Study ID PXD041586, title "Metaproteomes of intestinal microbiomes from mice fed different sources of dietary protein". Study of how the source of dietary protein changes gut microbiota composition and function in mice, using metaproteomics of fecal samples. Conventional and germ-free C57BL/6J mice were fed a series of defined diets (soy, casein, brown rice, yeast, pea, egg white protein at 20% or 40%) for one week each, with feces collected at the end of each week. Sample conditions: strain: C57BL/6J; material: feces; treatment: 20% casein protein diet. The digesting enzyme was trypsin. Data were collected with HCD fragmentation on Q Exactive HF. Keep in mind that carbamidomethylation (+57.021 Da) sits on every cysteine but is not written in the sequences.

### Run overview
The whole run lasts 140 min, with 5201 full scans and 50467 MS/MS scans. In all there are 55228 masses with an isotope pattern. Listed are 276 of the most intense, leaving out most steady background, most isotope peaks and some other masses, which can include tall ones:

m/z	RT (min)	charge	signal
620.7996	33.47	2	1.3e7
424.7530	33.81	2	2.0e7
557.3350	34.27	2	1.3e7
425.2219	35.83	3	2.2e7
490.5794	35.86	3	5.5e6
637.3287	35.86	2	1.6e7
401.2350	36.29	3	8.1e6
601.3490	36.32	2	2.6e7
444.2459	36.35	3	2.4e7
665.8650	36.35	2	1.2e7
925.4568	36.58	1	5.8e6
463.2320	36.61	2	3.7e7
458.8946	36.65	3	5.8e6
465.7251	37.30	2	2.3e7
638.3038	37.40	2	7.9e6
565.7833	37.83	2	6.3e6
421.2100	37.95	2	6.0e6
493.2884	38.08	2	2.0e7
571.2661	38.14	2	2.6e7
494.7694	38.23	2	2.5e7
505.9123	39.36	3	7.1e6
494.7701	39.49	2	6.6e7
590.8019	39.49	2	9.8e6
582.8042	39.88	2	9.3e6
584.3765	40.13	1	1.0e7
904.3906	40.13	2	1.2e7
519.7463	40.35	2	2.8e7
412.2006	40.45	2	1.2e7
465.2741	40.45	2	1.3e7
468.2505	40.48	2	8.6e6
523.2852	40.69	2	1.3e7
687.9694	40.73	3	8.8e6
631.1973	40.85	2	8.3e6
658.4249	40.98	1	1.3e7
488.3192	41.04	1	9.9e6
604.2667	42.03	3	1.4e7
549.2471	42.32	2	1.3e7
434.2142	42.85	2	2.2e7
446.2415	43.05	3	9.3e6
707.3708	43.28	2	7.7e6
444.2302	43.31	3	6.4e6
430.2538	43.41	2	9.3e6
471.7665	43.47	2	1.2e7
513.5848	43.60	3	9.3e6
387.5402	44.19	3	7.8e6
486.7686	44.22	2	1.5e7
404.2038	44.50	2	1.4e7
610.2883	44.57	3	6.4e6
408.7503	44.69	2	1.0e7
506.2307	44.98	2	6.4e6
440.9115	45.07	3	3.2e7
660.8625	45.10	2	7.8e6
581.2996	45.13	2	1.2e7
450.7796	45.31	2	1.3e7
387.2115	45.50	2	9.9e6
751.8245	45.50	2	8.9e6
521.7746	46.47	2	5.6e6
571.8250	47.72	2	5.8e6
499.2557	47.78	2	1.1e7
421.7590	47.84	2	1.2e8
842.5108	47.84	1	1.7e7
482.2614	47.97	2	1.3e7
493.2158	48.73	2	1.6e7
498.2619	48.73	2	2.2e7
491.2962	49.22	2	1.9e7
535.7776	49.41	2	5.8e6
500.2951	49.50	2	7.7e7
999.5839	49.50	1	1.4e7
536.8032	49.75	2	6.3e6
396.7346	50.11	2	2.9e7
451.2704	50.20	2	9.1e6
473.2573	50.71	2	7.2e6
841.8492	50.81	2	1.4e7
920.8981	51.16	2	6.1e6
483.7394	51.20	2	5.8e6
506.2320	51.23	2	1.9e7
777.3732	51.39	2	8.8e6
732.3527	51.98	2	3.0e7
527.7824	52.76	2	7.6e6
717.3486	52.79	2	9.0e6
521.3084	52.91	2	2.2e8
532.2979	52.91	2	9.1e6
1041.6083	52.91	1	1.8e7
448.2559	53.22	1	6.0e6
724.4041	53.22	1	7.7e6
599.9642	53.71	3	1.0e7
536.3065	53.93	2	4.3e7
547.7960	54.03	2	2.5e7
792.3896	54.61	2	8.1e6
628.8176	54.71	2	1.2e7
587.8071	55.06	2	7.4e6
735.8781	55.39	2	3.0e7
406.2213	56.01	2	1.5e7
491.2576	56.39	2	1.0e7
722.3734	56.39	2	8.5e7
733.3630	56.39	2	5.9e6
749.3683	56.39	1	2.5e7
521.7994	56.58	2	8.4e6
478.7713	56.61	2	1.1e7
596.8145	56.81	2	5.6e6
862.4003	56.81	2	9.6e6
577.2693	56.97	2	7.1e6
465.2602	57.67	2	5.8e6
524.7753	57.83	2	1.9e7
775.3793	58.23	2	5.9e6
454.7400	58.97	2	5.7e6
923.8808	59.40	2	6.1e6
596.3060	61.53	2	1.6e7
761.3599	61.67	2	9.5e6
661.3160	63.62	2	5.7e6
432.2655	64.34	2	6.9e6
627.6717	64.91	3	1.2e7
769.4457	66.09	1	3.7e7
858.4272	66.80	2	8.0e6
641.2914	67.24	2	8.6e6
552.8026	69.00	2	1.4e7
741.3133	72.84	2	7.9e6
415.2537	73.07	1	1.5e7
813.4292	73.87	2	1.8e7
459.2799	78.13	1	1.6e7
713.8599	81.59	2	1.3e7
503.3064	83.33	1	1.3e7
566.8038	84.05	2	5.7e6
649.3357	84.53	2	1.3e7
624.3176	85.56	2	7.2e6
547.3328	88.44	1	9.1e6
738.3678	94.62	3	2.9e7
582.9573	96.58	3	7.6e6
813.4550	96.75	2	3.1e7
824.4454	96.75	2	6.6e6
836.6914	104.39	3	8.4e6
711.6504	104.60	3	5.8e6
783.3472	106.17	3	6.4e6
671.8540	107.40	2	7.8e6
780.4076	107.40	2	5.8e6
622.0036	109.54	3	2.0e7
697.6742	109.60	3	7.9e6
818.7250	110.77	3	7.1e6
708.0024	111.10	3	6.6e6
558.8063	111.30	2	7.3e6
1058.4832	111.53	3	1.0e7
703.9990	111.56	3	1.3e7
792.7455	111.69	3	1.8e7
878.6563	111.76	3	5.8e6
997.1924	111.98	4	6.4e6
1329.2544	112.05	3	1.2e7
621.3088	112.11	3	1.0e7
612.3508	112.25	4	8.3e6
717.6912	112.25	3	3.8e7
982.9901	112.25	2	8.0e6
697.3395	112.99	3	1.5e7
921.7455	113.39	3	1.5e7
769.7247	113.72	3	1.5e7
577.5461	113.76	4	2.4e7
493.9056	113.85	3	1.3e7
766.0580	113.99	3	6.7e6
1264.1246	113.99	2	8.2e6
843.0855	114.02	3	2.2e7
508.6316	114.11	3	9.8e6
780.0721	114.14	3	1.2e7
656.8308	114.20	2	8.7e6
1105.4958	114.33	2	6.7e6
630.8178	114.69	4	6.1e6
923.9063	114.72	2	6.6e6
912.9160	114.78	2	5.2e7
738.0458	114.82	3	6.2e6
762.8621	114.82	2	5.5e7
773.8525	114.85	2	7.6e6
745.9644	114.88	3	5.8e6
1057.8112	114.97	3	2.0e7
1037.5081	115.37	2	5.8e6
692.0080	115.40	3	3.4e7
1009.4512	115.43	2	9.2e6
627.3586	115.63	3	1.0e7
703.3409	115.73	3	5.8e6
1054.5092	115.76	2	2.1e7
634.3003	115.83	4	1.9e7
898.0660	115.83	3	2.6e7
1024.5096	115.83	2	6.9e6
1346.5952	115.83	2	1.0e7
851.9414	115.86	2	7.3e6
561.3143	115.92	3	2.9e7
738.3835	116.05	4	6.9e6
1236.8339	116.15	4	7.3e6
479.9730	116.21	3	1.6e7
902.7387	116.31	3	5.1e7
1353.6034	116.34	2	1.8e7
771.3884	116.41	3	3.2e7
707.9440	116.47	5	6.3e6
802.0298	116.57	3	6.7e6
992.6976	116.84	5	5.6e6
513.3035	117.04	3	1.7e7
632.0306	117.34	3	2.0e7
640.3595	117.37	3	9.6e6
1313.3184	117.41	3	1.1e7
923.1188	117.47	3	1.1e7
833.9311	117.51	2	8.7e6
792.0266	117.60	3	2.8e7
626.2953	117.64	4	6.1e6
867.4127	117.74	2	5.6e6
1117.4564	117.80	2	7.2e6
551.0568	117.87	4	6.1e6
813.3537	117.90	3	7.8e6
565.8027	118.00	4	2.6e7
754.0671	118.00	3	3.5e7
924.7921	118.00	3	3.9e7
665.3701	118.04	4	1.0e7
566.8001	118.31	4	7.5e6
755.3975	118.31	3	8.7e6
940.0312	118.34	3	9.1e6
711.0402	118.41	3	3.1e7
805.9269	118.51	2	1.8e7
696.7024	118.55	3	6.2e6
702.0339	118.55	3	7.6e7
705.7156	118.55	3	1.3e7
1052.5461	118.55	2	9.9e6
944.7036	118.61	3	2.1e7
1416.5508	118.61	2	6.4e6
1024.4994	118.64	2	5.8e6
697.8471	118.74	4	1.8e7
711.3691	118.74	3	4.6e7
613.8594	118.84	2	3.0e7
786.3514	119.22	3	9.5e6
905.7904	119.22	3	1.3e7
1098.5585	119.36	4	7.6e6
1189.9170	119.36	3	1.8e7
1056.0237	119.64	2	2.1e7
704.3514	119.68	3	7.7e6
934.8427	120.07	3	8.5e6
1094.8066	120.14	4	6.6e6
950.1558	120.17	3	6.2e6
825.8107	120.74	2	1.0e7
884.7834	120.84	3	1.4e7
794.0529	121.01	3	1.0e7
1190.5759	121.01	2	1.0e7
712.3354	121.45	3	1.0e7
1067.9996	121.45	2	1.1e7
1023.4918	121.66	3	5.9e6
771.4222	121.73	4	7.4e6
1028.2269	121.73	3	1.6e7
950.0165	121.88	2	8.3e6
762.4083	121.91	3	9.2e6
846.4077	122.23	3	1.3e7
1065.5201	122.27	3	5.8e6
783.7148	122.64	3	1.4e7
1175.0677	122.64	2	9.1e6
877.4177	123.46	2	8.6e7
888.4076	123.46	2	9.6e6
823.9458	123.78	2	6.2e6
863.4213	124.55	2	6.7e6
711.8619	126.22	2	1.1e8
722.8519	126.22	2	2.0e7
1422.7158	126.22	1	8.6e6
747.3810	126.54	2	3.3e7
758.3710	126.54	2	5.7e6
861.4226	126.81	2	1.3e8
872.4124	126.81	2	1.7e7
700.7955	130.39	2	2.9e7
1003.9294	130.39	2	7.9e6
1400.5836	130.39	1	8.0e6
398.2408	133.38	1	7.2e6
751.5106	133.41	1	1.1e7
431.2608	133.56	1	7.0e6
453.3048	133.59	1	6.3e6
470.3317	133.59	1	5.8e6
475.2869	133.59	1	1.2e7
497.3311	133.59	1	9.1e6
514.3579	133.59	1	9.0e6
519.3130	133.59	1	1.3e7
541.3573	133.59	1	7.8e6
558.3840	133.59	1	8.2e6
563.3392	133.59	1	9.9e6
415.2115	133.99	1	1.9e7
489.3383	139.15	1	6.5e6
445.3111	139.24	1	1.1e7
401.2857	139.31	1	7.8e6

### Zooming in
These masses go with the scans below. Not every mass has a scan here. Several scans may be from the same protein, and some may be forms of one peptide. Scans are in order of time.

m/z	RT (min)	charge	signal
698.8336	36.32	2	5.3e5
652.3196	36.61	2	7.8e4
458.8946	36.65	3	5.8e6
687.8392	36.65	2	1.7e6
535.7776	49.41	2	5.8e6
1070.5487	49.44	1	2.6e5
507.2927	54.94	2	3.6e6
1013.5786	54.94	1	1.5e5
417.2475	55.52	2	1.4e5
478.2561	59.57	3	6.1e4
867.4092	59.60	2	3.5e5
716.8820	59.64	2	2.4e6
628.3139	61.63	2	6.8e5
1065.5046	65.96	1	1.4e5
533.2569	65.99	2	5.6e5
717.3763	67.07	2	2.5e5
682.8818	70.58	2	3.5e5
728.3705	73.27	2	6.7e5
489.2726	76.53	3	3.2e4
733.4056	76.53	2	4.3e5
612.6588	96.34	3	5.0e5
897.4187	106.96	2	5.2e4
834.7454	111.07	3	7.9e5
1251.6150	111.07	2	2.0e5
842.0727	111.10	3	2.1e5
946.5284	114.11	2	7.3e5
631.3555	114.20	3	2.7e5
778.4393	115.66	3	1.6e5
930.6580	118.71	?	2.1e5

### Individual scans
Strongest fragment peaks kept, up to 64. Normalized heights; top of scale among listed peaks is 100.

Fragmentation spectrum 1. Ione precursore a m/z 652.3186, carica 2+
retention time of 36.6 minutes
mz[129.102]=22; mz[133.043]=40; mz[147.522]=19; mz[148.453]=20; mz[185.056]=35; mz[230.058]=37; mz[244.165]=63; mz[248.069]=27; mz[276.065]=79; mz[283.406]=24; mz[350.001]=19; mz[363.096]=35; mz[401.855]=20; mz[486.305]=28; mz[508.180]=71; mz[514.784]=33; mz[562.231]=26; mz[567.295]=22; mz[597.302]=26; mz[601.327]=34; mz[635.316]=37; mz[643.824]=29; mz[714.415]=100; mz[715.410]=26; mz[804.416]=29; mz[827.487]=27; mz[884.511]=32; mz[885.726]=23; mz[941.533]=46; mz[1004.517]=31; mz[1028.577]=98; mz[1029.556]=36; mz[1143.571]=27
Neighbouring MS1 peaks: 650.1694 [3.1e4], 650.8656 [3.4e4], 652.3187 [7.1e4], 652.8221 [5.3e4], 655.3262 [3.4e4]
Peak labels:
244.165: y2 +PK
486.305: y4 +NK
601.327: y5 +D
714.415: y6 +L
827.487: y7 +I
884.511: y8 +G
941.533: y9 +G
1028.577: y10 +S
514.784: y10 2+
276.065: b2 +CD
363.096: b3 +S
129.102: y1-H2O
133.043: a1
248.069: a2
Best hit: CDSGGILDNKPK
Estimated probability: 99%

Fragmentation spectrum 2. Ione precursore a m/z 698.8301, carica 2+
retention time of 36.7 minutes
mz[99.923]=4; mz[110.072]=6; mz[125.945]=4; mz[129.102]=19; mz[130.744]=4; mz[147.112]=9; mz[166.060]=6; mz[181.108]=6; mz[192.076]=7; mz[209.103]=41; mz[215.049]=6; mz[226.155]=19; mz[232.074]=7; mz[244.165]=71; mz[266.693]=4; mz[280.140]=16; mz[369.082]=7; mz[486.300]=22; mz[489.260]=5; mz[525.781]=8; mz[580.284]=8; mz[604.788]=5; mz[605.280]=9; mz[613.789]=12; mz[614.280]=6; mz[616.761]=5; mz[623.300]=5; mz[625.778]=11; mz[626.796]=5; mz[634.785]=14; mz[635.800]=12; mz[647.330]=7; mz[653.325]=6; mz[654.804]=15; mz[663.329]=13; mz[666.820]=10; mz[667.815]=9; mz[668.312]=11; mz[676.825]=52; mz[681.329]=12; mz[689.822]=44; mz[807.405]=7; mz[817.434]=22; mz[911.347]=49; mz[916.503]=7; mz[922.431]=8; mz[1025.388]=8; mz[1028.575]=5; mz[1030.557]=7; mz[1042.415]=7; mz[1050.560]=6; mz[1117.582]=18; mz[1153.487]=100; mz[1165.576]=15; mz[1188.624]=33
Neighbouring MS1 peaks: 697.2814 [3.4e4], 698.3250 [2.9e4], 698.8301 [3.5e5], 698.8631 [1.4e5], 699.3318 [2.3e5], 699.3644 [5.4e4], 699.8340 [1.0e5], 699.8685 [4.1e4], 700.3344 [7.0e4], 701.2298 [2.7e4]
Peak labels:
147.112: y1 +K
244.165: y2 +P
486.300: y4 +NK
1050.560: y10
525.781: y10 2+
1165.576: y11 +D
232.074: b2 +AC
911.347: b9
1025.388: b10 +N
1153.487: b11 +K
625.778: b12 2+ +P
129.102: y1-H2O
226.155: y2-H2O
654.804: y12-NH3 2+
616.761: b12-H2O 2+
689.822: precursor-H2O 2+
Best hit: ACDSGGILDNKPK plus a sodium ion in place of a proton (+21.982 Da), site not determined
Estimated probability: 90%

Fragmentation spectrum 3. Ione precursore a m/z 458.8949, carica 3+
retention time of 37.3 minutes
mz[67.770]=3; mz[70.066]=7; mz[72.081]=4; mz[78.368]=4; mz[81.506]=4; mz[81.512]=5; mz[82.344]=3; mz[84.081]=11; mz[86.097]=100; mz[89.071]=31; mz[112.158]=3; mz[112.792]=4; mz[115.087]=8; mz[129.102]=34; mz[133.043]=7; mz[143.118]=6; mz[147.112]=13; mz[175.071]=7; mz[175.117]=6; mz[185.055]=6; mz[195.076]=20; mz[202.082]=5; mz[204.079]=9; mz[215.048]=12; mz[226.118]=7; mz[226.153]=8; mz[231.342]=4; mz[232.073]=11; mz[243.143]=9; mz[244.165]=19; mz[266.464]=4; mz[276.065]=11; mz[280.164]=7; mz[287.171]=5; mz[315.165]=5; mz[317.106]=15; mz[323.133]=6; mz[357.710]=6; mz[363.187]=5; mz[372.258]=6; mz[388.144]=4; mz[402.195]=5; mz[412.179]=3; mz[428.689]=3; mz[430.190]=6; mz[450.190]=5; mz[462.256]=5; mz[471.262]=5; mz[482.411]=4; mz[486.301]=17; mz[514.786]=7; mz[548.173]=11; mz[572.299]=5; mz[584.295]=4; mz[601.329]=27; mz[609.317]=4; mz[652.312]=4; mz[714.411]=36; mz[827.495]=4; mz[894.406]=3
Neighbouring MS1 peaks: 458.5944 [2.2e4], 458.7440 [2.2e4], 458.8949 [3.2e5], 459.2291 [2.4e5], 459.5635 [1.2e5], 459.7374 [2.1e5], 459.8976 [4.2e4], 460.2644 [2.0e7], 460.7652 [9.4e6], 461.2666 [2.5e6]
Against scan 2, the neutral mass is about 21.98 Da lighter. Shared peaks include scan 2's b2, y1, y2 and y4. Moved by the same mass, divided by the ion's charge: that scan's y10 2+ to 514.786.
Peak labels:
147.112: y1 +K
244.165: y2 +P
372.258: y3 +K
486.301: y4 +N
601.329: y5 +D
714.411: y6 +L
357.710: y6 2+
827.495: y7 +I
514.786: y10 2+ +SGG
572.299: y11 2+ +D
652.312: y12 2+ +C
232.073: b2 +AC
548.173: b6
129.102: y1-H2O
226.153: y2-H2O
584.295: y5-NH3
204.079: a2
202.082: int. SGG
243.143: int. NK
276.065: int. CD
315.165: int. SGGI
317.106: int. DSGG
70.066: P immonium
84.081: K-NH3 immonium
86.097: L/I immonium
133.043: C(cam) immonium
Best hit: ACDSGGILDNKPK
Estimated probability: 99%

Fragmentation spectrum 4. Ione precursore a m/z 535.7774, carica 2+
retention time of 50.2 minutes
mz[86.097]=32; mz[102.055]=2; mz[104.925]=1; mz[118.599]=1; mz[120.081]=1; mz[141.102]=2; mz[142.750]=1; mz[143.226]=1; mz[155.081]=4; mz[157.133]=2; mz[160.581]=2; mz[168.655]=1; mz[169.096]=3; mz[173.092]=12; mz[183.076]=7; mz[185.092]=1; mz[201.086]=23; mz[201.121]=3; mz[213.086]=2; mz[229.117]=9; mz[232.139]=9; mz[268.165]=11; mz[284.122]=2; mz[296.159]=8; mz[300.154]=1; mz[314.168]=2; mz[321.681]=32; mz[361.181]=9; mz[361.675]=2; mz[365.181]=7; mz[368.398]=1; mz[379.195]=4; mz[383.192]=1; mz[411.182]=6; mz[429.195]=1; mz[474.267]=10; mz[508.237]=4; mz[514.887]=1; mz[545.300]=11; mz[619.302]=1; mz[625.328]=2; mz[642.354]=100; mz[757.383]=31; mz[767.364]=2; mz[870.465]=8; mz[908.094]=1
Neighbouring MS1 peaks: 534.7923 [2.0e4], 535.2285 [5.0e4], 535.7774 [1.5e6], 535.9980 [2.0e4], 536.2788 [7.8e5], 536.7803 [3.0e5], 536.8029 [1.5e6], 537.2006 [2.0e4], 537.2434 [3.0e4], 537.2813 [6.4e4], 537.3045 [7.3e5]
Peak labels:
232.139: y2 +GR
361.181: y3 +E
474.267: y4 +L
545.300: y5 +A
642.354: y6 +P
321.681: y6 2+
757.383: y7 +D
379.195: y7 2+
870.465: y8 +I
201.086: b2 +EA
314.168: b3 +I
429.195: b4 +D
625.328: y6-NH3
183.076: b2-H2O
296.159: b3-H2O
411.182: b4-H2O
508.237: b5-H2O
102.055: a1
173.092: a2
141.102: int. PA-CO
169.096: int. PA
185.092: int. DP-CO
201.121: int. ID-CO
213.086: int. DP
229.117: int. ID
284.122: int. DPA
300.154: int. AID
86.097: L/I immonium
Best hit: EAIDPALEGR
Estimated probability: 99%

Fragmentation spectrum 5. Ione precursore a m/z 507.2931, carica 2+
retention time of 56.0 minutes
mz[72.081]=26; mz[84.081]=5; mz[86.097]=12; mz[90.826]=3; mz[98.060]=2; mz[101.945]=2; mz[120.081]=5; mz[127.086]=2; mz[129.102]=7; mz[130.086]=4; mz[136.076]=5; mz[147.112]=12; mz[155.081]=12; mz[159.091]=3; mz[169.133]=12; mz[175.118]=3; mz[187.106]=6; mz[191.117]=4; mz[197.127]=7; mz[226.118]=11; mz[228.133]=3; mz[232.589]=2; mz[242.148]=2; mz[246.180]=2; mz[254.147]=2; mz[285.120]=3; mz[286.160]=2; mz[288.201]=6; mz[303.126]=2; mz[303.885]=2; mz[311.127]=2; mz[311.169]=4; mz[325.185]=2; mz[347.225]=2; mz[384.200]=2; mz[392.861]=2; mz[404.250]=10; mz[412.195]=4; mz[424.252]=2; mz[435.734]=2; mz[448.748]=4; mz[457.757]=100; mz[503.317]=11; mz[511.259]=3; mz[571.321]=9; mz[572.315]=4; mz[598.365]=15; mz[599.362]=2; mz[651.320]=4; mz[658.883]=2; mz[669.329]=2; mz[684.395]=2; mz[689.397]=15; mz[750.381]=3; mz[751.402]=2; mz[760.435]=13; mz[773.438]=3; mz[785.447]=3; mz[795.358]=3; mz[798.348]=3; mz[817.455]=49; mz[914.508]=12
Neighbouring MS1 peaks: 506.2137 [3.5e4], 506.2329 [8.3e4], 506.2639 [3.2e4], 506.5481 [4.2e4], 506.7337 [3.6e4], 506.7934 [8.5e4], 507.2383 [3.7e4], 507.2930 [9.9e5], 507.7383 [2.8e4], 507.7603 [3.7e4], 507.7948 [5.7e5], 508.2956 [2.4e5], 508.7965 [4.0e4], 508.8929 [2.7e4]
Peak labels:
147.112: y1 +K
246.180: y2 +V
347.225: y3 +T
404.250: y4 +G
503.317: y5 +V
689.397: y6 +W
760.435: y7 +A
817.455: y8 +G
914.508: y9 +P
457.757: y9 2+
197.127: b2 +VP
254.147: b3 +G
325.185: b4 +A
511.259: b5 +W
129.102: y1-H2O
130.086: y1-NH3
448.748: y9-H2O 2+
169.133: a2
127.086: int. PG-CO
155.081: int. PG
226.118: int. PGA
412.195: int. PGAW
72.081: V immonium
84.081: K-NH3 immonium
159.091: W immonium
Best hit: VPGAWVGTVK
Estimated probability: 99%

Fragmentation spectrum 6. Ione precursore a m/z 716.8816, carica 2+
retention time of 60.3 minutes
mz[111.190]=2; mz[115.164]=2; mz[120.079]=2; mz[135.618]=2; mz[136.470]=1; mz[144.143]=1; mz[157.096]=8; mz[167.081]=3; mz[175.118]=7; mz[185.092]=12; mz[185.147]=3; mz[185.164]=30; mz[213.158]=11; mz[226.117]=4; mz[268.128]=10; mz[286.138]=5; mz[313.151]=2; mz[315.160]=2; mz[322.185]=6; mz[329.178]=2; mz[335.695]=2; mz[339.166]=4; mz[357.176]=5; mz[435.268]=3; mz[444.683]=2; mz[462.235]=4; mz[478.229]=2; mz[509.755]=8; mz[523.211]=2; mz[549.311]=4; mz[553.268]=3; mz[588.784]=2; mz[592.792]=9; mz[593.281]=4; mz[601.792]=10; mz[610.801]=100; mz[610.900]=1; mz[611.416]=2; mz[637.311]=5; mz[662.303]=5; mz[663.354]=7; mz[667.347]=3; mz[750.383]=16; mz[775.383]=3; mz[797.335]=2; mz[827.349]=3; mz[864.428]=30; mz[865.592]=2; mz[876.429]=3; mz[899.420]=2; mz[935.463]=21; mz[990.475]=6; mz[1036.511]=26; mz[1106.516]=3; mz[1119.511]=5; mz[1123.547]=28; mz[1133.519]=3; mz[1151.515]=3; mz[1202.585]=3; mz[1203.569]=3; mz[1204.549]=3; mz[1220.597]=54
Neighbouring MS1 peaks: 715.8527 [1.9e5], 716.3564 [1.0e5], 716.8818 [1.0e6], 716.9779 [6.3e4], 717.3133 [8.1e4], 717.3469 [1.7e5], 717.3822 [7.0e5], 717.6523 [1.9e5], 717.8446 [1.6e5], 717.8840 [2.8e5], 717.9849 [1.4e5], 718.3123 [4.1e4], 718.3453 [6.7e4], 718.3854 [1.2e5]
Peak labels:
175.118: y1 +R
322.185: y2 +F
435.268: y3 +L
549.311: y4 +N
663.354: y5 +N
750.383: y6 +S
864.428: y7 +N
935.463: y8 +A
1036.511: y9 +T
1123.547: y10 +S
1220.597: y11 +P
610.801: y11 2+
667.347: y12 2+ +I
213.158: b2 +VI
509.755: y9-H2O 2+
1106.516: y10-NH3
553.268: y10-H2O 2+
1202.585: y11-H2O
1203.569: y11-NH3
601.792: y11-H2O 2+
185.164: a2
157.096: int. PS-CO
167.081: int. PS-H2O
185.092: int. PS
268.128: int. PST-H2O
286.138: int. PST
357.176: int. PSTA
120.079: F immonium
Best hit: VIPSTANSNNLFR
Estimated probability: 99%

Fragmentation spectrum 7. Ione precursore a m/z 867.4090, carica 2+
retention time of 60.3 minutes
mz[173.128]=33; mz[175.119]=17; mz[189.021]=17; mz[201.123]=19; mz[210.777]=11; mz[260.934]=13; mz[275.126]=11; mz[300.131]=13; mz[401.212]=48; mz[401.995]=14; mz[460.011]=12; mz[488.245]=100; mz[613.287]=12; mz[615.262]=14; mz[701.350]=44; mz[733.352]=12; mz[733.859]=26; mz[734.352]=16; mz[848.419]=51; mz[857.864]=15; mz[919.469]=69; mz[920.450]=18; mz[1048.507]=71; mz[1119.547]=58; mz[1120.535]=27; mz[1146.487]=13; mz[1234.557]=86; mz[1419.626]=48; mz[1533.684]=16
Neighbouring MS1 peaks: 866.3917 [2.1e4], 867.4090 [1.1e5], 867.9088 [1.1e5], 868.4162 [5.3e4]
Peak labels:
175.119: y1 +R
401.212: y3 +PE
488.245: y4 +S
701.350: y6 +NV
848.419: y7 +F
919.469: y8 +A
1048.507: y9 +E
1119.547: y10 +A
1234.557: y11 +D
1419.626: y13 +GQ
1533.684: y14 +N
201.123: b2 +SL
615.262: b6
173.128: a2
300.131: int. NGQ
Best hit: SLNGQDAEAFNVSPER
Estimated probability: 99%

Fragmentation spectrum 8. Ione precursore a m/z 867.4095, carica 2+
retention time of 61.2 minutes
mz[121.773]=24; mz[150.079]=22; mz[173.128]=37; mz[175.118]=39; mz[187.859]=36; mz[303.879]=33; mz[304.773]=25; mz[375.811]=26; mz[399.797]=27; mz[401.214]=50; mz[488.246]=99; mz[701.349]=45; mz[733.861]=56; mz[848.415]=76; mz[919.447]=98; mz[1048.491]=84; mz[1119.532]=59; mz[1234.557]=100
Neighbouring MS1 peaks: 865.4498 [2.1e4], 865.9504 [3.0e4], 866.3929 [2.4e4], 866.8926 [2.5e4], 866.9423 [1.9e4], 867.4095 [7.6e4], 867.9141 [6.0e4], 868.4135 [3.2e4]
The same precursor as scan 7. Shared peaks include that scan's y1, y3, y4, y6, y7, y9, y10 and y11.
Peak labels:
175.118: y1 +R
401.214: y3 +PE
488.246: y4 +S
701.349: y6 +NV
848.415: y7 +F
919.447: y8 +A
1048.491: y9 +E
1119.532: y10 +A
1234.557: y11 +D
173.128: a2
Best hit: SLNGQDAEAFNVSPER
Estimated probability: 99%

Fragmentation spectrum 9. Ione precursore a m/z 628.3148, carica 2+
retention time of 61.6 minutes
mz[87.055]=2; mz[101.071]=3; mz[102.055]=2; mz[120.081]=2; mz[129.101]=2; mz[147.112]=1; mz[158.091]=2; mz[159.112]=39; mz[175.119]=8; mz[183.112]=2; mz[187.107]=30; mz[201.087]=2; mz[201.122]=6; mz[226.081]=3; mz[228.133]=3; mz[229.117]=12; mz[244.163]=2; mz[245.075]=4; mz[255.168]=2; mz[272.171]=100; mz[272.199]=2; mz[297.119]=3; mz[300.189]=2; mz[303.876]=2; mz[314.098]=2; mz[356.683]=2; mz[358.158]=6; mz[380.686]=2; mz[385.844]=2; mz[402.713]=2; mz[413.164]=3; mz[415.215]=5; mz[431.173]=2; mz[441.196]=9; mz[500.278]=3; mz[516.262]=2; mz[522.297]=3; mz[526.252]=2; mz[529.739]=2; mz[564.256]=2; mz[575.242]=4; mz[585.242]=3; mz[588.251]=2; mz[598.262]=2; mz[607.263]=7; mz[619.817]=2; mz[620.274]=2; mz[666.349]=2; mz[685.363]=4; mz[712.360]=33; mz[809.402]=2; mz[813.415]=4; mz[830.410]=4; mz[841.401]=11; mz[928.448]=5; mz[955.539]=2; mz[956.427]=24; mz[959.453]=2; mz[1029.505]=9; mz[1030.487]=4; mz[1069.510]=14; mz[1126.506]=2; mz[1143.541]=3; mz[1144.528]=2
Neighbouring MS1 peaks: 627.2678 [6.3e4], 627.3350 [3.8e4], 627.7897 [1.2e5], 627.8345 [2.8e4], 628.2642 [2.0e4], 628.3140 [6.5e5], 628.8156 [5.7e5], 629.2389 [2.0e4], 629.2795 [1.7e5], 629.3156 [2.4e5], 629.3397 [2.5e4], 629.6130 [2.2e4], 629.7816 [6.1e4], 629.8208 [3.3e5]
Peak labels:
175.119: y1 +R
272.171: y2 +P
500.278: y4 +LD
712.360: y6 +PD
356.683: y6 2+
841.401: y7 +E
956.427: y8 +D
1069.510: y9 +I
187.107: b2 +SV
300.189: b3 +I
415.215: b4 +D
158.091: y1-NH3
526.252: b5-H2O
159.112: a2
272.199: a3
201.122: int. ID-CO
229.117: int. ID
245.075: int. DE
358.158: int. IDE
441.196: int. PDLD
102.055: E immonium
Best hit: SVIDEPDLDPR
Estimated probability: 99%

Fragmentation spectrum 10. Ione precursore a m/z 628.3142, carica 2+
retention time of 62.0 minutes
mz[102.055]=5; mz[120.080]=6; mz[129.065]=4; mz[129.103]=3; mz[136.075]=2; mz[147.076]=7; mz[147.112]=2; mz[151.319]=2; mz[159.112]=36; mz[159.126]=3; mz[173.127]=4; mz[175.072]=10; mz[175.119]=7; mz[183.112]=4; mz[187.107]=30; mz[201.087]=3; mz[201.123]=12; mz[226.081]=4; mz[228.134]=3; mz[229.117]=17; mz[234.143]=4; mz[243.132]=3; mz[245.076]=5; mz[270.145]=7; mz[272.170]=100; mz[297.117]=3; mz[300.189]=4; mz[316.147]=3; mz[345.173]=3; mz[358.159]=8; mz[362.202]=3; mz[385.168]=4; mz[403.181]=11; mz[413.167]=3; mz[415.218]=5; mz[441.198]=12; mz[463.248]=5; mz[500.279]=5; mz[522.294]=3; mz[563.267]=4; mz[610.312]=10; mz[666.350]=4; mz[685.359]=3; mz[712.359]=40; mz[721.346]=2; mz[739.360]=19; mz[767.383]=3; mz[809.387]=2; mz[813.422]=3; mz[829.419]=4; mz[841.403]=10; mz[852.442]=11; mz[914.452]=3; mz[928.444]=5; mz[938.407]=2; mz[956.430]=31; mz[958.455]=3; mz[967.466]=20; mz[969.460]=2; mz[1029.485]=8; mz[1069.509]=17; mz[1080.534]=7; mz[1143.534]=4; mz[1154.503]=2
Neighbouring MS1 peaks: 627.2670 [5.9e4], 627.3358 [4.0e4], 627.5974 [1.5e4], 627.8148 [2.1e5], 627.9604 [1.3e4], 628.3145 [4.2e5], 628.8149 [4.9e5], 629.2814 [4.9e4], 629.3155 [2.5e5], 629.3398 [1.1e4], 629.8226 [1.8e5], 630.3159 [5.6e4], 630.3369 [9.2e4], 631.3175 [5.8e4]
Same precursor as scan 9 and at about the same time. Recurring here: scan 9's b4, y1, y2, y4, y6, y7, y8 and y9.
Peak labels:
175.119: y1 +R
272.170: y2 +P
500.279: y4 +LD
712.359: y6 +PD
841.403: y7 +E
956.430: y8 +D
1069.509: y9 +I
187.107: b2 +SV
300.189: b3 +I
415.218: b4 +D
938.407: y8-H2O
159.112: a2
201.123: int. ID-CO
229.117: int. ID
245.076: int. DE
358.159: int. IDE
441.198: int. PDLD
102.055: E immonium
Best hit: SVIDEPDLDPR
Estimated probability: 99%

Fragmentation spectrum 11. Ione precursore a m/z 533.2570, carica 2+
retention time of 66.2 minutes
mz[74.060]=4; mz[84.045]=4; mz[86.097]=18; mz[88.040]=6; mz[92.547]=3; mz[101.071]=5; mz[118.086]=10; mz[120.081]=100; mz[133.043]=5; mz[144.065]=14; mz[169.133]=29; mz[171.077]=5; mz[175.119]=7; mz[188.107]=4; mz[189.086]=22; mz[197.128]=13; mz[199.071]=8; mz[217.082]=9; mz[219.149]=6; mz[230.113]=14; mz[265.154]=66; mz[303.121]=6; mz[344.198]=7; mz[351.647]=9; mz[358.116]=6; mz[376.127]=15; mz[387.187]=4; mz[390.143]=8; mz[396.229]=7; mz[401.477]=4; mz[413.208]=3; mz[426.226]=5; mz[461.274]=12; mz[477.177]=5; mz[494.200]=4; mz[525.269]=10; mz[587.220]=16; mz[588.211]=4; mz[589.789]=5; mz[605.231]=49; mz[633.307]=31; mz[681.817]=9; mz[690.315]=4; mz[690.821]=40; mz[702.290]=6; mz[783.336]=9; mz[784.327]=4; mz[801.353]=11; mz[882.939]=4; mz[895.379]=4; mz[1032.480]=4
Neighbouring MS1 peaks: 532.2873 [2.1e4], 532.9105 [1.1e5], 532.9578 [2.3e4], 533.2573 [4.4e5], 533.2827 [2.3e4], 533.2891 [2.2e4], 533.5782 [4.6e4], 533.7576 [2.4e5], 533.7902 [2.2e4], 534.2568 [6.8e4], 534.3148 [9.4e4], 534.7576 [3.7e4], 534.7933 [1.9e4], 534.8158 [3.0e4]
Peak labels:
118.086: y1 +V
265.154: y2 +F
461.274: y4 +PV
230.113: b2 +TQ
390.143: b3 +C
477.177: b4 +S
605.231: b5 +Q
702.290: b6 +P
801.353: b7 +V
587.220: b5-H2O
588.211: b5-NH3
783.336: b7-H2O
784.327: b7-NH3
74.060: a1
169.133: int. PV-CO
197.128: int. PV
344.198: int. PVF
358.116: int. QCS-H2O
376.127: int. QCS
84.045: Q-NH3 immonium
101.071: Q immonium
120.081: F immonium
133.043: C(cam) immonium
Best hit: TQCSQPVFV
Estimated probability: 99%

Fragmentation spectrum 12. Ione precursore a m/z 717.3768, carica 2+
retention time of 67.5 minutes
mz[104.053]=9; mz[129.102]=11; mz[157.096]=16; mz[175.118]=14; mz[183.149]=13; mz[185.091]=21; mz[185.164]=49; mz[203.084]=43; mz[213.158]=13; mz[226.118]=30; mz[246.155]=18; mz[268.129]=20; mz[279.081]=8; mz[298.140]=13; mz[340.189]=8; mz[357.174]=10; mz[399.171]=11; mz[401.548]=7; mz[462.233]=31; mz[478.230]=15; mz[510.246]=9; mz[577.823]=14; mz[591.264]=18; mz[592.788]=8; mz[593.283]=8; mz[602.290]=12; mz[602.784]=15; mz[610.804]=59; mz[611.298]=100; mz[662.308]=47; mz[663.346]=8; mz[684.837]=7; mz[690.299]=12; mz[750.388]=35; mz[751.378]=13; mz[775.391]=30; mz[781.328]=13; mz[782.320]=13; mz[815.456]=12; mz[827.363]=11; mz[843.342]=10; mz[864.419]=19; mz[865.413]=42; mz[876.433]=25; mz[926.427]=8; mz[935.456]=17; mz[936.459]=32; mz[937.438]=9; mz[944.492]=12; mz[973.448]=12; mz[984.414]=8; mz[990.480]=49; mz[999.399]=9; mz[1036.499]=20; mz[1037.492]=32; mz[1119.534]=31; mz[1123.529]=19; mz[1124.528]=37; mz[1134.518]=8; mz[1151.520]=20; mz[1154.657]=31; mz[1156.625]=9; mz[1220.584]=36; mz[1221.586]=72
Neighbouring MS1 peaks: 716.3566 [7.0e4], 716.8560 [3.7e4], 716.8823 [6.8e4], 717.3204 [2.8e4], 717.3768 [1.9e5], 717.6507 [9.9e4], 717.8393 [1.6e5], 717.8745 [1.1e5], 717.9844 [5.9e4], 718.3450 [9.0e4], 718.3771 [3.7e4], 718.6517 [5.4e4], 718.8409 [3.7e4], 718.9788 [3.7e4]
Compared with scan 6, the neutral mass is about 0.99 Da heavier. Recurring here: that scan's b2, y1, y5 and y6. Shifted by that mass: scan 6's y7 to 865.413, y8 to 936.459, y9 to 1037.492, y10 to 1124.528, y11 to 1221.586.
Peak labels:
175.118: y1 +R
663.346: y5
750.388: y6 +S
865.413: y7 +N[+0.9840]
936.459: y8 +A
1037.492: y9 +T
1124.528: y10 +S
1221.586: y11 +P
611.298: y11 2+
213.158: b2 +VI
510.246: y9-H2O 2+
602.290: y11-H2O 2+
602.784: y11-NH3 2+
185.164: a2
357.174: int. PSTA
Best hit: VIPSTAN[+0.9840]SNNLFR
Estimated probability: 90%

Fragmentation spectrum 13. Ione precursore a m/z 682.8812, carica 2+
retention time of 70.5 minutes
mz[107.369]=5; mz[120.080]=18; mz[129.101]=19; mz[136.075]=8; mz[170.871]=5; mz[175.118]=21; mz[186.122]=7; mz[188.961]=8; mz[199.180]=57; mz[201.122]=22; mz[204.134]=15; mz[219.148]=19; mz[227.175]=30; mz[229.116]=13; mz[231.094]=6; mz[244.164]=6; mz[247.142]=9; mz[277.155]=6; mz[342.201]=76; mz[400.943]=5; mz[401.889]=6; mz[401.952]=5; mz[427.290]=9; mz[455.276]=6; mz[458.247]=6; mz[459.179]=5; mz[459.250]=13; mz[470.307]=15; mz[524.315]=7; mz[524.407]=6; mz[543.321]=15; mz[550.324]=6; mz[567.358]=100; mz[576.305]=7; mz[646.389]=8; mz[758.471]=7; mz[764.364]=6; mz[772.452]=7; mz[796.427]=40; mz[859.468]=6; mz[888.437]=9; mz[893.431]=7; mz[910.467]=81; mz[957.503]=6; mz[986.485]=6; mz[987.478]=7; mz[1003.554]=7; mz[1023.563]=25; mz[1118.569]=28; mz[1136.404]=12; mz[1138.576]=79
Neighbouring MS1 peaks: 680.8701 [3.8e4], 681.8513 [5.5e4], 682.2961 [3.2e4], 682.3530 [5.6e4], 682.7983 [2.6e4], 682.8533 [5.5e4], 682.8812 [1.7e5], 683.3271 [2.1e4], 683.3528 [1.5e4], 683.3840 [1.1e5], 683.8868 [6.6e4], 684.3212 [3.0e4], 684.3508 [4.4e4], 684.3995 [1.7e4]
Peak labels:
175.118: y1 +R
470.307: y4 +PVV
567.358: y5 +P
796.427: y7 +DN
910.467: y8 +N
1138.576: y10 +DI
227.175: b2 +LL
342.201: b3 +D
199.180: a2
201.122: int. LD-CO
229.116: int. LD
Best hit: LLDINDNPPVVR
Estimated probability: 99%

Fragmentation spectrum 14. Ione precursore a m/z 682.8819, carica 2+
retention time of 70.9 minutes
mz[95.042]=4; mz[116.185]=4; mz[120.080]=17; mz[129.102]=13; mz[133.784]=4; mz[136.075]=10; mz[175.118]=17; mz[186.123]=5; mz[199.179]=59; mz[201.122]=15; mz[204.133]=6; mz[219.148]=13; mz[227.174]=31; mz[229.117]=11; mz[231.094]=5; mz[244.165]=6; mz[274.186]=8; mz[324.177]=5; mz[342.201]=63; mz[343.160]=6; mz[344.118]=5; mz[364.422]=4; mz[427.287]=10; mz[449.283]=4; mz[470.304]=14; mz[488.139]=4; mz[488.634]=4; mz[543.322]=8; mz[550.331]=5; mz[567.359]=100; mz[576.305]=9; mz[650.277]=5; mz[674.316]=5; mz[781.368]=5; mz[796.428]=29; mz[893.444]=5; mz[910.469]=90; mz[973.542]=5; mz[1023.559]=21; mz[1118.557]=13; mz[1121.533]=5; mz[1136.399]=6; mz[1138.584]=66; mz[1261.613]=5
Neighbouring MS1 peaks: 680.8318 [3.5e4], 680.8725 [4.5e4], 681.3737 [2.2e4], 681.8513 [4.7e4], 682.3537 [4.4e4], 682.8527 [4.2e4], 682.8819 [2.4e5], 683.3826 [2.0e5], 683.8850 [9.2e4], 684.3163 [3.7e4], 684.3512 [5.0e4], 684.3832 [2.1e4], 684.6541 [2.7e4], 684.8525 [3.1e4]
The same precursor as scan 13 and at about the same time. Recurring here: scan 13's b2, b3, y1, y4, y5, y7, y8 and y10.
Peak labels:
175.118: y1 +R
274.186: y2 +V
470.304: y4 +PV
567.359: y5 +P
796.428: y7 +DN
910.469: y8 +N
1023.559: y9 +I
1138.584: y10 +D
227.174: b2 +LL
342.201: b3 +D
550.331: y5-NH3
893.444: y8-NH3
781.368: b7-NH3
199.179: a2
201.122: int. LD-CO
229.117: int. LD
343.160: int. DIN
344.118: int. NDN
Best hit: LLDINDNPPVVR
Estimated probability: 99%

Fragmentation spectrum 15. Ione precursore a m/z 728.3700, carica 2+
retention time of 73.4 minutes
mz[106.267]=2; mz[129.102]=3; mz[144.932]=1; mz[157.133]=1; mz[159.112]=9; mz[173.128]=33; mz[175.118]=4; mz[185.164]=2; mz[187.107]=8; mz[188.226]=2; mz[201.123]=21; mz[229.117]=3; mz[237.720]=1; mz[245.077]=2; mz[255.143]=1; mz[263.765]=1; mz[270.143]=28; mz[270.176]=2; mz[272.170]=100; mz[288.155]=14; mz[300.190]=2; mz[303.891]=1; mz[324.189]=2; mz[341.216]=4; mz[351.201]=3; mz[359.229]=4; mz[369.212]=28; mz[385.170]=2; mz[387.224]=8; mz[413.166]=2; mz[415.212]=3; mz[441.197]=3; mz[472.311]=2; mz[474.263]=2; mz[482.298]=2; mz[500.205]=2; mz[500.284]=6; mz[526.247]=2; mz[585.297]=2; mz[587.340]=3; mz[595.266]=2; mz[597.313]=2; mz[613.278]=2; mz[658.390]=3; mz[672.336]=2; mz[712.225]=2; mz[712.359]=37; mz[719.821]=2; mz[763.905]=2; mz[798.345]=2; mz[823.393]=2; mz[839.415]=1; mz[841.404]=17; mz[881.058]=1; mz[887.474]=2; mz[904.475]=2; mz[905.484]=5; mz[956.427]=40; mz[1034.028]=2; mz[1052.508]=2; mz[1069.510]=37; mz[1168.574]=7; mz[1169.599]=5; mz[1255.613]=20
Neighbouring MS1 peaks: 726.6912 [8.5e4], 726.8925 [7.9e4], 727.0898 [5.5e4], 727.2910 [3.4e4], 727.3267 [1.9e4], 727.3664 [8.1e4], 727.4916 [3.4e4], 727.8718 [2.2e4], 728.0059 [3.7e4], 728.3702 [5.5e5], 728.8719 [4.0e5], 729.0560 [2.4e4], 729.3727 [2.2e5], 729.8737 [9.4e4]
Against scan 9, the neutral mass is about 200.11 Da heavier. The peaks in common include scan 9's y1, y2, y4, y6, y7, y8 and y9. Shifted by that mass: scan 9's b2 to 387.224 (b4 here).
Peak labels:
175.118: y1 +R
272.170: y2 +P
500.284: y4 +LD
712.359: y6 +PD
841.404: y7 +E
956.427: y8 +D
1069.510: y9 +I
1168.574: y10 +V
1255.613: y11 +S
201.123: b2 +SI
288.155: b3 +S
387.224: b4 +V
255.143: y2-NH3
823.393: y7-H2O
270.143: b3-H2O
369.212: b4-H2O
482.298: b5-H2O
173.128: a2
359.229: a4
159.112: int. SV-CO
187.107: int. SV
229.117: int. ID
245.077: int. DE
300.190: int. ISV
441.197: int. PDLD
Best hit: SISVIDEPDLDPR
Estimated probability: 99%

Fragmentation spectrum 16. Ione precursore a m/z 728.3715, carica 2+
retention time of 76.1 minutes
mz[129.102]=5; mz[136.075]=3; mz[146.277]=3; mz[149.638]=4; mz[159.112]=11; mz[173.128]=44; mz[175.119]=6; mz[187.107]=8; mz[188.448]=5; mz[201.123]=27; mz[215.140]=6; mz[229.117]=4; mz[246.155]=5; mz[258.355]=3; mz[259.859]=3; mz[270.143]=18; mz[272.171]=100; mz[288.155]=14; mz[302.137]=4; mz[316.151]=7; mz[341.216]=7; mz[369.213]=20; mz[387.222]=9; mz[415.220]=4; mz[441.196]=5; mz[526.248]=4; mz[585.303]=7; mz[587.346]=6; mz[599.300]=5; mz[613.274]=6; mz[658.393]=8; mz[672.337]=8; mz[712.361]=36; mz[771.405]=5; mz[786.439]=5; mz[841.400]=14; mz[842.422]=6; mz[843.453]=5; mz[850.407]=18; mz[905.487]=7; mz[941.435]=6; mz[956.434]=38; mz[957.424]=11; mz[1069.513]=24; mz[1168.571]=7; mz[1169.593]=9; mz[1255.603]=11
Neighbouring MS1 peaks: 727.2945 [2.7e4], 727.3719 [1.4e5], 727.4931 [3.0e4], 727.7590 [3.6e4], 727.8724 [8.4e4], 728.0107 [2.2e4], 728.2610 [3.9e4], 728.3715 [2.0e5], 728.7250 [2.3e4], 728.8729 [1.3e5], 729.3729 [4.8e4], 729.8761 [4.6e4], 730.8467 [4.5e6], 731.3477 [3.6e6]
The same precursor as scan 15, but 3 min later. Recurring here: scan 15's y1, y2, y6, y7, y8, y9, y10 and y11.
Peak labels:
175.119: y1 +R
272.171: y2 +P
712.361: y6
841.400: y7 +E
956.434: y8 +D
1069.513: y9 +I
1168.571: y10 +V
1255.603: y11 +S
201.123: b2 +SI
288.155: b3 +S
387.222: b4 +V
270.143: b3-H2O
369.213: b4-H2O
173.128: a2
159.112: int. SV-CO
187.107: int. SV
229.117: int. ID
415.220: int. SVID
441.196: int. PDLD
Best hit: SISVIDEPDLDPR
Estimated probability: 99%

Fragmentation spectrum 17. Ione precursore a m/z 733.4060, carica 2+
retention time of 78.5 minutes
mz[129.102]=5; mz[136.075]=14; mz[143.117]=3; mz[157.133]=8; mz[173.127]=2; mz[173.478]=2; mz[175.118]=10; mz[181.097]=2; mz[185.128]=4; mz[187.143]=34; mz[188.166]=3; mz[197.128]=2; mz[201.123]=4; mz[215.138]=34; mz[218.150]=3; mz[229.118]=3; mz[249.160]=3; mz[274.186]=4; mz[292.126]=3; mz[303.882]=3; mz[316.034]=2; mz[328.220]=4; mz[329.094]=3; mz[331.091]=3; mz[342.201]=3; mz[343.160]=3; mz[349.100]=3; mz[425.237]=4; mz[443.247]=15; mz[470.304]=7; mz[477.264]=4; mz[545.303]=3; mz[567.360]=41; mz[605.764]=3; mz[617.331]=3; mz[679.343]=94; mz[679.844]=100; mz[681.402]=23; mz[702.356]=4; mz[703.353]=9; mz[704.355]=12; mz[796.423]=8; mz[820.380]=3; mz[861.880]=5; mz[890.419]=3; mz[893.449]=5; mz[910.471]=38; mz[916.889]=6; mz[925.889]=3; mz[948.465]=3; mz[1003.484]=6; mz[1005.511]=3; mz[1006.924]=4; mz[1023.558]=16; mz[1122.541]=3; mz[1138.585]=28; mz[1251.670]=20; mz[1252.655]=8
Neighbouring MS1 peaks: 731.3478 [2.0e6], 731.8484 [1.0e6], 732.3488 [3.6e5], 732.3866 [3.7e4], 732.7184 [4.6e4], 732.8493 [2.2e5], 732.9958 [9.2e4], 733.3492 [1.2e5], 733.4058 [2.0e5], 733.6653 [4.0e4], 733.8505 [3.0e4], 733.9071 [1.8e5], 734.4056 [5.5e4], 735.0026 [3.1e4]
Against scan 14, the neutral mass is about 101.05 Da heavier. Recurring here: that scan's y1, y2, y4, y5, y7, y8, y9 and y10. Shifted by that mass: that scan's b2 to 328.220 (b3 here), b3 to 443.247 (b4 here).
Peak labels:
175.118: y1 +R
274.186: y2 +V
470.304: y4 +PV
567.360: y5 +P
681.402: y6 +N
796.423: y7 +D
910.471: y8 +N
1023.558: y9 +I
1138.585: y10 +D
1251.670: y11 +L
215.138: b2 +TL
328.220: b3 +L
443.247: b4 +D
893.449: y8-NH3
617.331: y11-H2O 2+
197.128: b2-H2O
425.237: b4-H2O
187.143: a2
201.123: int. LD-CO
229.118: int. LD
342.201: int. LLD
343.160: int. DIN
Best hit: TLLDINDNPPVVR
Estimated probability: 99%

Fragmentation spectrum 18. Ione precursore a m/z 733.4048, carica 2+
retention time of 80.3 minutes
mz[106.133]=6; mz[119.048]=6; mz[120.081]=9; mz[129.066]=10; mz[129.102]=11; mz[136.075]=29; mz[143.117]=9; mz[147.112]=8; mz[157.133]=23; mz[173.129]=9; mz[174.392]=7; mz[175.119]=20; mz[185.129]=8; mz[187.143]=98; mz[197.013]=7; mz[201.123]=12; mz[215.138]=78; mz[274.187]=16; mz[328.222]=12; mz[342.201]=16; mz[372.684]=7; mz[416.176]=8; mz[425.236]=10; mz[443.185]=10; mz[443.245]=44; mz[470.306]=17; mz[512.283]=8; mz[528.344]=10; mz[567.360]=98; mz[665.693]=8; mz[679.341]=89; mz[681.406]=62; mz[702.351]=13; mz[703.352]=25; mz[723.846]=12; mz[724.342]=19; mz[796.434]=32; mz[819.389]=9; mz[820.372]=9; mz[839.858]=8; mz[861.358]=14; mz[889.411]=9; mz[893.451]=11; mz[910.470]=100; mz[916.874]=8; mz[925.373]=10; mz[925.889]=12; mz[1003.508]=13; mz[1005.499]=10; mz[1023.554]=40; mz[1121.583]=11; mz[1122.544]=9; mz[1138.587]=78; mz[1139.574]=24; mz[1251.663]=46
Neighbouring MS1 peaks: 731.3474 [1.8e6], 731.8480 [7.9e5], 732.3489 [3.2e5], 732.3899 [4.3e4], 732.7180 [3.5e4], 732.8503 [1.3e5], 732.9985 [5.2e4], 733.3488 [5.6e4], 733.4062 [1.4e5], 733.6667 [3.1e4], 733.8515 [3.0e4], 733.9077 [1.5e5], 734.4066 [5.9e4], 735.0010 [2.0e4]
The same precursor as scan 17, but 2 min later. Recurring here: that scan's y4, y5, y6, y7, y8, y9, y10 and y11.
Peak labels:
175.119: y1 +R
274.187: y2 +V
470.306: y4 +PV
567.360: y5 +P
681.406: y6 +N
796.434: y7 +D
910.470: y8 +N
1023.554: y9 +I
512.283: y9 2+
1138.587: y10 +D
1251.663: y11 +L
215.138: b2 +TL
328.222: b3 +L
443.245: b4 +D
893.451: y8-NH3
425.236: b4-H2O
187.143: a2
342.201: int. LLD
Best hit: TLLDINDNPPVVR
Estimated probability: 99%

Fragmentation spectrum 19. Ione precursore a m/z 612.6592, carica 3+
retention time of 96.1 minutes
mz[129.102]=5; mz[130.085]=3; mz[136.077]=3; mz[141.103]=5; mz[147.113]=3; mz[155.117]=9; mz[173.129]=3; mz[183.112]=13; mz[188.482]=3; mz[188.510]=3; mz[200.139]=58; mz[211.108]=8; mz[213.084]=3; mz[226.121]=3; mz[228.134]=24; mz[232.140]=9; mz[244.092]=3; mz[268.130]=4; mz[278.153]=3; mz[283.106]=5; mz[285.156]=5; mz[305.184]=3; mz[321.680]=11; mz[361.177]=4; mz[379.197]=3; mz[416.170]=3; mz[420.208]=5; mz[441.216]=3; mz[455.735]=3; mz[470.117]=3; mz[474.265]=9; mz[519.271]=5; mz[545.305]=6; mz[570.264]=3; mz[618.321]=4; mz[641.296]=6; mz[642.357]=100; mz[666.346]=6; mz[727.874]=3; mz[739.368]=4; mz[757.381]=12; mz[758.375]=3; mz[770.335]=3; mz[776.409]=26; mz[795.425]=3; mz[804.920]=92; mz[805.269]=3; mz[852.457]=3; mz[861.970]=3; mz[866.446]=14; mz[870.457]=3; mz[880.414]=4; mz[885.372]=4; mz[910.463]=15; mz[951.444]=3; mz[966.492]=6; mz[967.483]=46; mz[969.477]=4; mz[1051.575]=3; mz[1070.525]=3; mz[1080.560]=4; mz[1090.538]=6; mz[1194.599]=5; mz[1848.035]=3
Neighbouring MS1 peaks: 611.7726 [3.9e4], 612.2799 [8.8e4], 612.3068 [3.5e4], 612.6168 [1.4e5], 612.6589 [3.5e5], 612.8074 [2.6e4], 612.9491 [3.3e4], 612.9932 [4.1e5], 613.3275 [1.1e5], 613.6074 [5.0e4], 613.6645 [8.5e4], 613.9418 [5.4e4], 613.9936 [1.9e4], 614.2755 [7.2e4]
Relative to scan 4, this peptide measures about 765.42 Da heavier. The peaks in common include scan 4's y3, y4, y5, y6, y6 2+, y7, y7 2+ and y8. Moved by the same mass: scan 4's b2 to 966.492 (b9 here), b4 to 1194.599 (b11 here).
Peak labels:
232.140: y2 +GR
361.177: y3 +E
474.265: y4 +L
545.305: y5 +A
642.357: y6 +P
321.680: y6 2+
757.381: y7 +D
379.197: y7 2+
870.457: y8 +I
727.874: y13 2+
776.409: y14 2+ +P
804.920: y15 2+ +G
228.134: b2 +NL
285.156: b3 +G
966.492: b9
1194.599: b11 +ID
739.368: y7-H2O
852.457: y8-H2O
211.108: b2-NH3
268.130: b3-NH3
200.139: a2
213.084: int. DP
Best hit: NLGPLDREAIDPALEGR
Estimated probability: 99%

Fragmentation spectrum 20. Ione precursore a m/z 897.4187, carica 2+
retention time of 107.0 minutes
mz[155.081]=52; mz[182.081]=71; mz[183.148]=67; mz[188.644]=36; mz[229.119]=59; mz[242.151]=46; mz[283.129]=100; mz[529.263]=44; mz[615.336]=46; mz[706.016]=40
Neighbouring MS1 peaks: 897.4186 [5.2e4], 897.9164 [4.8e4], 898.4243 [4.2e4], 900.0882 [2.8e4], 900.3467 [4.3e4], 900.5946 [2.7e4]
Peak labels:
182.081: y1 +Y
283.129: y2 +T
242.151: b2 +IQ
529.263: b5 +ATD
155.081: int. GP
229.119: int. DL
Best hit: IQATDLDGDEWGPITY
Estimated probability: 90%

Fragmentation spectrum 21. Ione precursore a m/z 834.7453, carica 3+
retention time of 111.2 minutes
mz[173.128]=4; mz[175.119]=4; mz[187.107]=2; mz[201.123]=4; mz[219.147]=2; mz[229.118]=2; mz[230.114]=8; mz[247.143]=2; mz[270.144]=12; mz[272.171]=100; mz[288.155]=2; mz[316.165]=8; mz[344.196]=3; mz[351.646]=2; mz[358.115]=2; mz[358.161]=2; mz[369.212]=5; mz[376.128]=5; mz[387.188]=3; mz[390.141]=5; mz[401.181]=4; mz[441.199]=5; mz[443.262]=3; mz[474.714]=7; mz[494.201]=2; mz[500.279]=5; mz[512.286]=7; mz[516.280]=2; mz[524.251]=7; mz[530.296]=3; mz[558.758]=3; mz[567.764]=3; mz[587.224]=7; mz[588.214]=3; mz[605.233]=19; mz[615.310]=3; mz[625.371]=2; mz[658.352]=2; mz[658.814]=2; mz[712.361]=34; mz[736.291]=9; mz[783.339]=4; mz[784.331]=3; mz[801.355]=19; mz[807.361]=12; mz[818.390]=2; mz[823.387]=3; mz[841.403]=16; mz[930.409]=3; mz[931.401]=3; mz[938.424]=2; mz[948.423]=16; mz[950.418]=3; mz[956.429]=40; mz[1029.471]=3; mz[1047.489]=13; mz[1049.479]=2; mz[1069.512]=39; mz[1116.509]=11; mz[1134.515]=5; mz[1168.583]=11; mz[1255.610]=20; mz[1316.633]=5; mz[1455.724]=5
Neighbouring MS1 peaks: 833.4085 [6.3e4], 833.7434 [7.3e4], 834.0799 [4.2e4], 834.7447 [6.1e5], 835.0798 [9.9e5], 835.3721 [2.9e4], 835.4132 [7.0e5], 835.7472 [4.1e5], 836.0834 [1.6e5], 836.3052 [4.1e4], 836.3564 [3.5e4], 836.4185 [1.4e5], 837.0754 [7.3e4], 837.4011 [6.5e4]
Compared with scan 16, this peptide measures about 1046.49 Da heavier. Recurring here: scan 16's y1, y2, y6, y7, y8, y9, y10 and y11.
Peak labels:
175.119: y1 +R
272.171: y2 +P
500.279: y4 +LD
615.310: y5 +D
712.361: y6 +P
841.403: y7 +E
956.429: y8 +D
1069.512: y9 +I
1168.583: y10 +V
1255.610: y11 +S
1455.724: y13 +SI
230.114: b2 +TQ
390.141: b3 +C
605.233: b5 +SQ
801.355: b7 +PV
948.423: b8 +F
1047.489: b9 +V
1134.515: b10 +S
823.387: y7-H2O
938.424: y8-H2O
587.224: b5-H2O
783.339: b7-H2O
784.331: b7-NH3
930.409: b8-H2O
931.401: b8-NH3
1029.471: b9-H2O
1116.509: b10-H2O
1316.633: b12-H2O
173.128: int. SI-CO
187.107: int. VS
201.123: int. SI
219.147: int. VF-CO
229.118: int. ID
247.143: int. VF
270.144: int. SIS-H2O
288.155: int. SIS
344.196: int. PVF
358.115: int. QCS-H2O
358.161: int. IDE
376.128: int. QCS
441.199: int. PDLD
443.262: int. PVFV
530.296: int. PVFVS
Best hit: TQCSQPVFVSISVIDEPDLDPR
Estimated probability: 99%

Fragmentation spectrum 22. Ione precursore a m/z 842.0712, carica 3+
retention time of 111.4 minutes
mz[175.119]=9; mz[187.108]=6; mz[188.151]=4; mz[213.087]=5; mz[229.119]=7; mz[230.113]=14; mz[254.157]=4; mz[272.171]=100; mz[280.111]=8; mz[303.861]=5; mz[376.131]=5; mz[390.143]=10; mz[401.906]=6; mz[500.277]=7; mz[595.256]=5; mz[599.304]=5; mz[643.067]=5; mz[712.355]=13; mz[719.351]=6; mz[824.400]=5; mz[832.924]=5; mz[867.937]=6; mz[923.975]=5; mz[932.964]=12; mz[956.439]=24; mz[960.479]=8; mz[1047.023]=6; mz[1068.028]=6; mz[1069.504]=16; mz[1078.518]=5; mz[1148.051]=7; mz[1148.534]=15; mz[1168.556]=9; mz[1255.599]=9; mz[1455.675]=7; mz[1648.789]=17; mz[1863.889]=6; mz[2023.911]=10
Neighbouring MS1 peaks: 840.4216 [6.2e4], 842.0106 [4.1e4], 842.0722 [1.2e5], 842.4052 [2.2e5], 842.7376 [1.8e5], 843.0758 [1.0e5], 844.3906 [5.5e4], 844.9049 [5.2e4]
Peak labels: nothing assigned
Best hit: no peptide assigned

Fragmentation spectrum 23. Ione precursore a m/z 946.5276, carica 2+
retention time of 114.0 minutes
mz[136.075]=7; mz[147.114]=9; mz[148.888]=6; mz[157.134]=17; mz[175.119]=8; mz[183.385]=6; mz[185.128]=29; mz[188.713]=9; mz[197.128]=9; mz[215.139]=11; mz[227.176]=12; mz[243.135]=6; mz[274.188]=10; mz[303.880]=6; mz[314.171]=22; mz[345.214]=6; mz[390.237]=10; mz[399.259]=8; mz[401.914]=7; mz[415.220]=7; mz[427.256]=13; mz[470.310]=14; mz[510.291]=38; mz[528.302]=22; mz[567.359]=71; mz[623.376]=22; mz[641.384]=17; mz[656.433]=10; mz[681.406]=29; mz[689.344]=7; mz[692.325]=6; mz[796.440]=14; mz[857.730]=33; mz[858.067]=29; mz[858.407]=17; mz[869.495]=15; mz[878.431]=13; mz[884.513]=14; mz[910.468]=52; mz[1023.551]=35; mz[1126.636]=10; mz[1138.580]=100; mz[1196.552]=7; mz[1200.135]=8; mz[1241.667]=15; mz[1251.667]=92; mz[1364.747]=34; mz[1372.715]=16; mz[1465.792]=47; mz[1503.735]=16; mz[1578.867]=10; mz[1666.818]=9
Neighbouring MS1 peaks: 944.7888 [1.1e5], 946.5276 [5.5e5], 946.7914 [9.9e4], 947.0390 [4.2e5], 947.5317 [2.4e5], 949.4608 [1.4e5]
Against scan 17, the neutral mass is about 426.24 Da heavier. Shared peaks include scan 17's y4, y5, y6, y7, y8, y9, y10 and y11. Shifted by that mass: scan 17's b2 to 641.384 (b6 here), b4 to 869.495 (b8 here).
Peak labels:
175.119: y1 +R
274.188: y2 +V
470.310: y4 +PV
567.359: y5 +P
681.406: y6 +N
796.440: y7 +D
910.468: y8 +N
1023.551: y9 +I
1138.580: y10 +D
1251.667: y11 +L
1364.747: y12 +L
1465.792: y13 +T
1578.867: y14 +I
185.128: b2 +AL
314.171: b3 +E
427.256: b4 +I
528.302: b5 +T
641.384: b6 +L
869.495: b8 +LD
510.291: b5-H2O
623.376: b6-H2O
157.134: a2
399.259: a4
197.128: int. PV
215.139: int. IT
227.176: int. LL
243.135: int. LE
Best hit: ALEITLLDINDNPPVVR
Estimated probability: 99%

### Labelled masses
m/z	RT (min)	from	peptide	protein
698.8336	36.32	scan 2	ACDSGGILDNKPK with a sodium ion in place of a proton (+21.982 Da); the site is not settled	Cdhr2
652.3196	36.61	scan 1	CDSGGILDNKPK	Cdhr2
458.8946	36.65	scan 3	ACDSGGILDNKPK	Cdhr2
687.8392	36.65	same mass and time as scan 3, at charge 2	ACDSGGILDNKPK	Cdhr2
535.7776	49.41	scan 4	EAIDPALEGR	Cdhr2
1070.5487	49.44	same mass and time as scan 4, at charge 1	EAIDPALEGR	Cdhr2
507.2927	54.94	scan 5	VPGAWVGTVK	Cdhr2
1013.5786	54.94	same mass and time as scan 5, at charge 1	VPGAWVGTVK	Cdhr2
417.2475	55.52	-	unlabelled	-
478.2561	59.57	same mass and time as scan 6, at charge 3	VIPSTANSNNLFR	Cdhr2
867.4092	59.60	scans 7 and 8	SLNGQDAEAFNVSPER	Cdhr2
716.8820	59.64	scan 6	VIPSTANSNNLFR	Cdhr2
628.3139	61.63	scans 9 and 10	SVIDEPDLDPR	Cdhr2
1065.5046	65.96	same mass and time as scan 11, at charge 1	TQCSQPVFV	Cdhr2
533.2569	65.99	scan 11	TQCSQPVFV	Cdhr2
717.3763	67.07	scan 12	VIPSTAN[+0.9840]SNNLFR	Cdhr2
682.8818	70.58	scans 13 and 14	LLDINDNPPVVR	Cdhr2
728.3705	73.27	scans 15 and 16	SISVIDEPDLDPR	Cdhr2
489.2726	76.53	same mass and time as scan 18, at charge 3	TLLDINDNPPVVR	Cdhr2
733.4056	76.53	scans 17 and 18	TLLDINDNPPVVR	Cdhr2
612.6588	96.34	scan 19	NLGPLDREAIDPALEGR	Cdhr2
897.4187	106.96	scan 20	IQATDLDGDEWGPITY	Cdhr2
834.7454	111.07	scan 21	TQCSQPVFVSISVIDEPDLDPR	Cdhr2
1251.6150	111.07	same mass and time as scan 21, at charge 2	TQCSQPVFVSISVIDEPDLDPR	Cdhr2
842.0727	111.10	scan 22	unlabelled	-
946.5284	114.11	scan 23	ALEITLLDINDNPPVVR	Cdhr2
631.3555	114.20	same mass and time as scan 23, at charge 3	ALEITLLDINDNPPVVR	Cdhr2
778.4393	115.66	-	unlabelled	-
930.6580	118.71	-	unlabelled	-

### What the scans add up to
- Scans 1, 2, 3, 4, 5, 6, 7, 8, 9, 10, 11, 12, 13, 14, 15, 16, 17, 18, 19, 20, 21 and 23: 15 peptides of Cadherin-related family member 2 (Cdhr2, E9Q7P9, Mus musculus). These scans cover residues 166-178, 206-240, 407-422, 503-518, 571-587, 644-660 and 707-716 of its 1308 residues.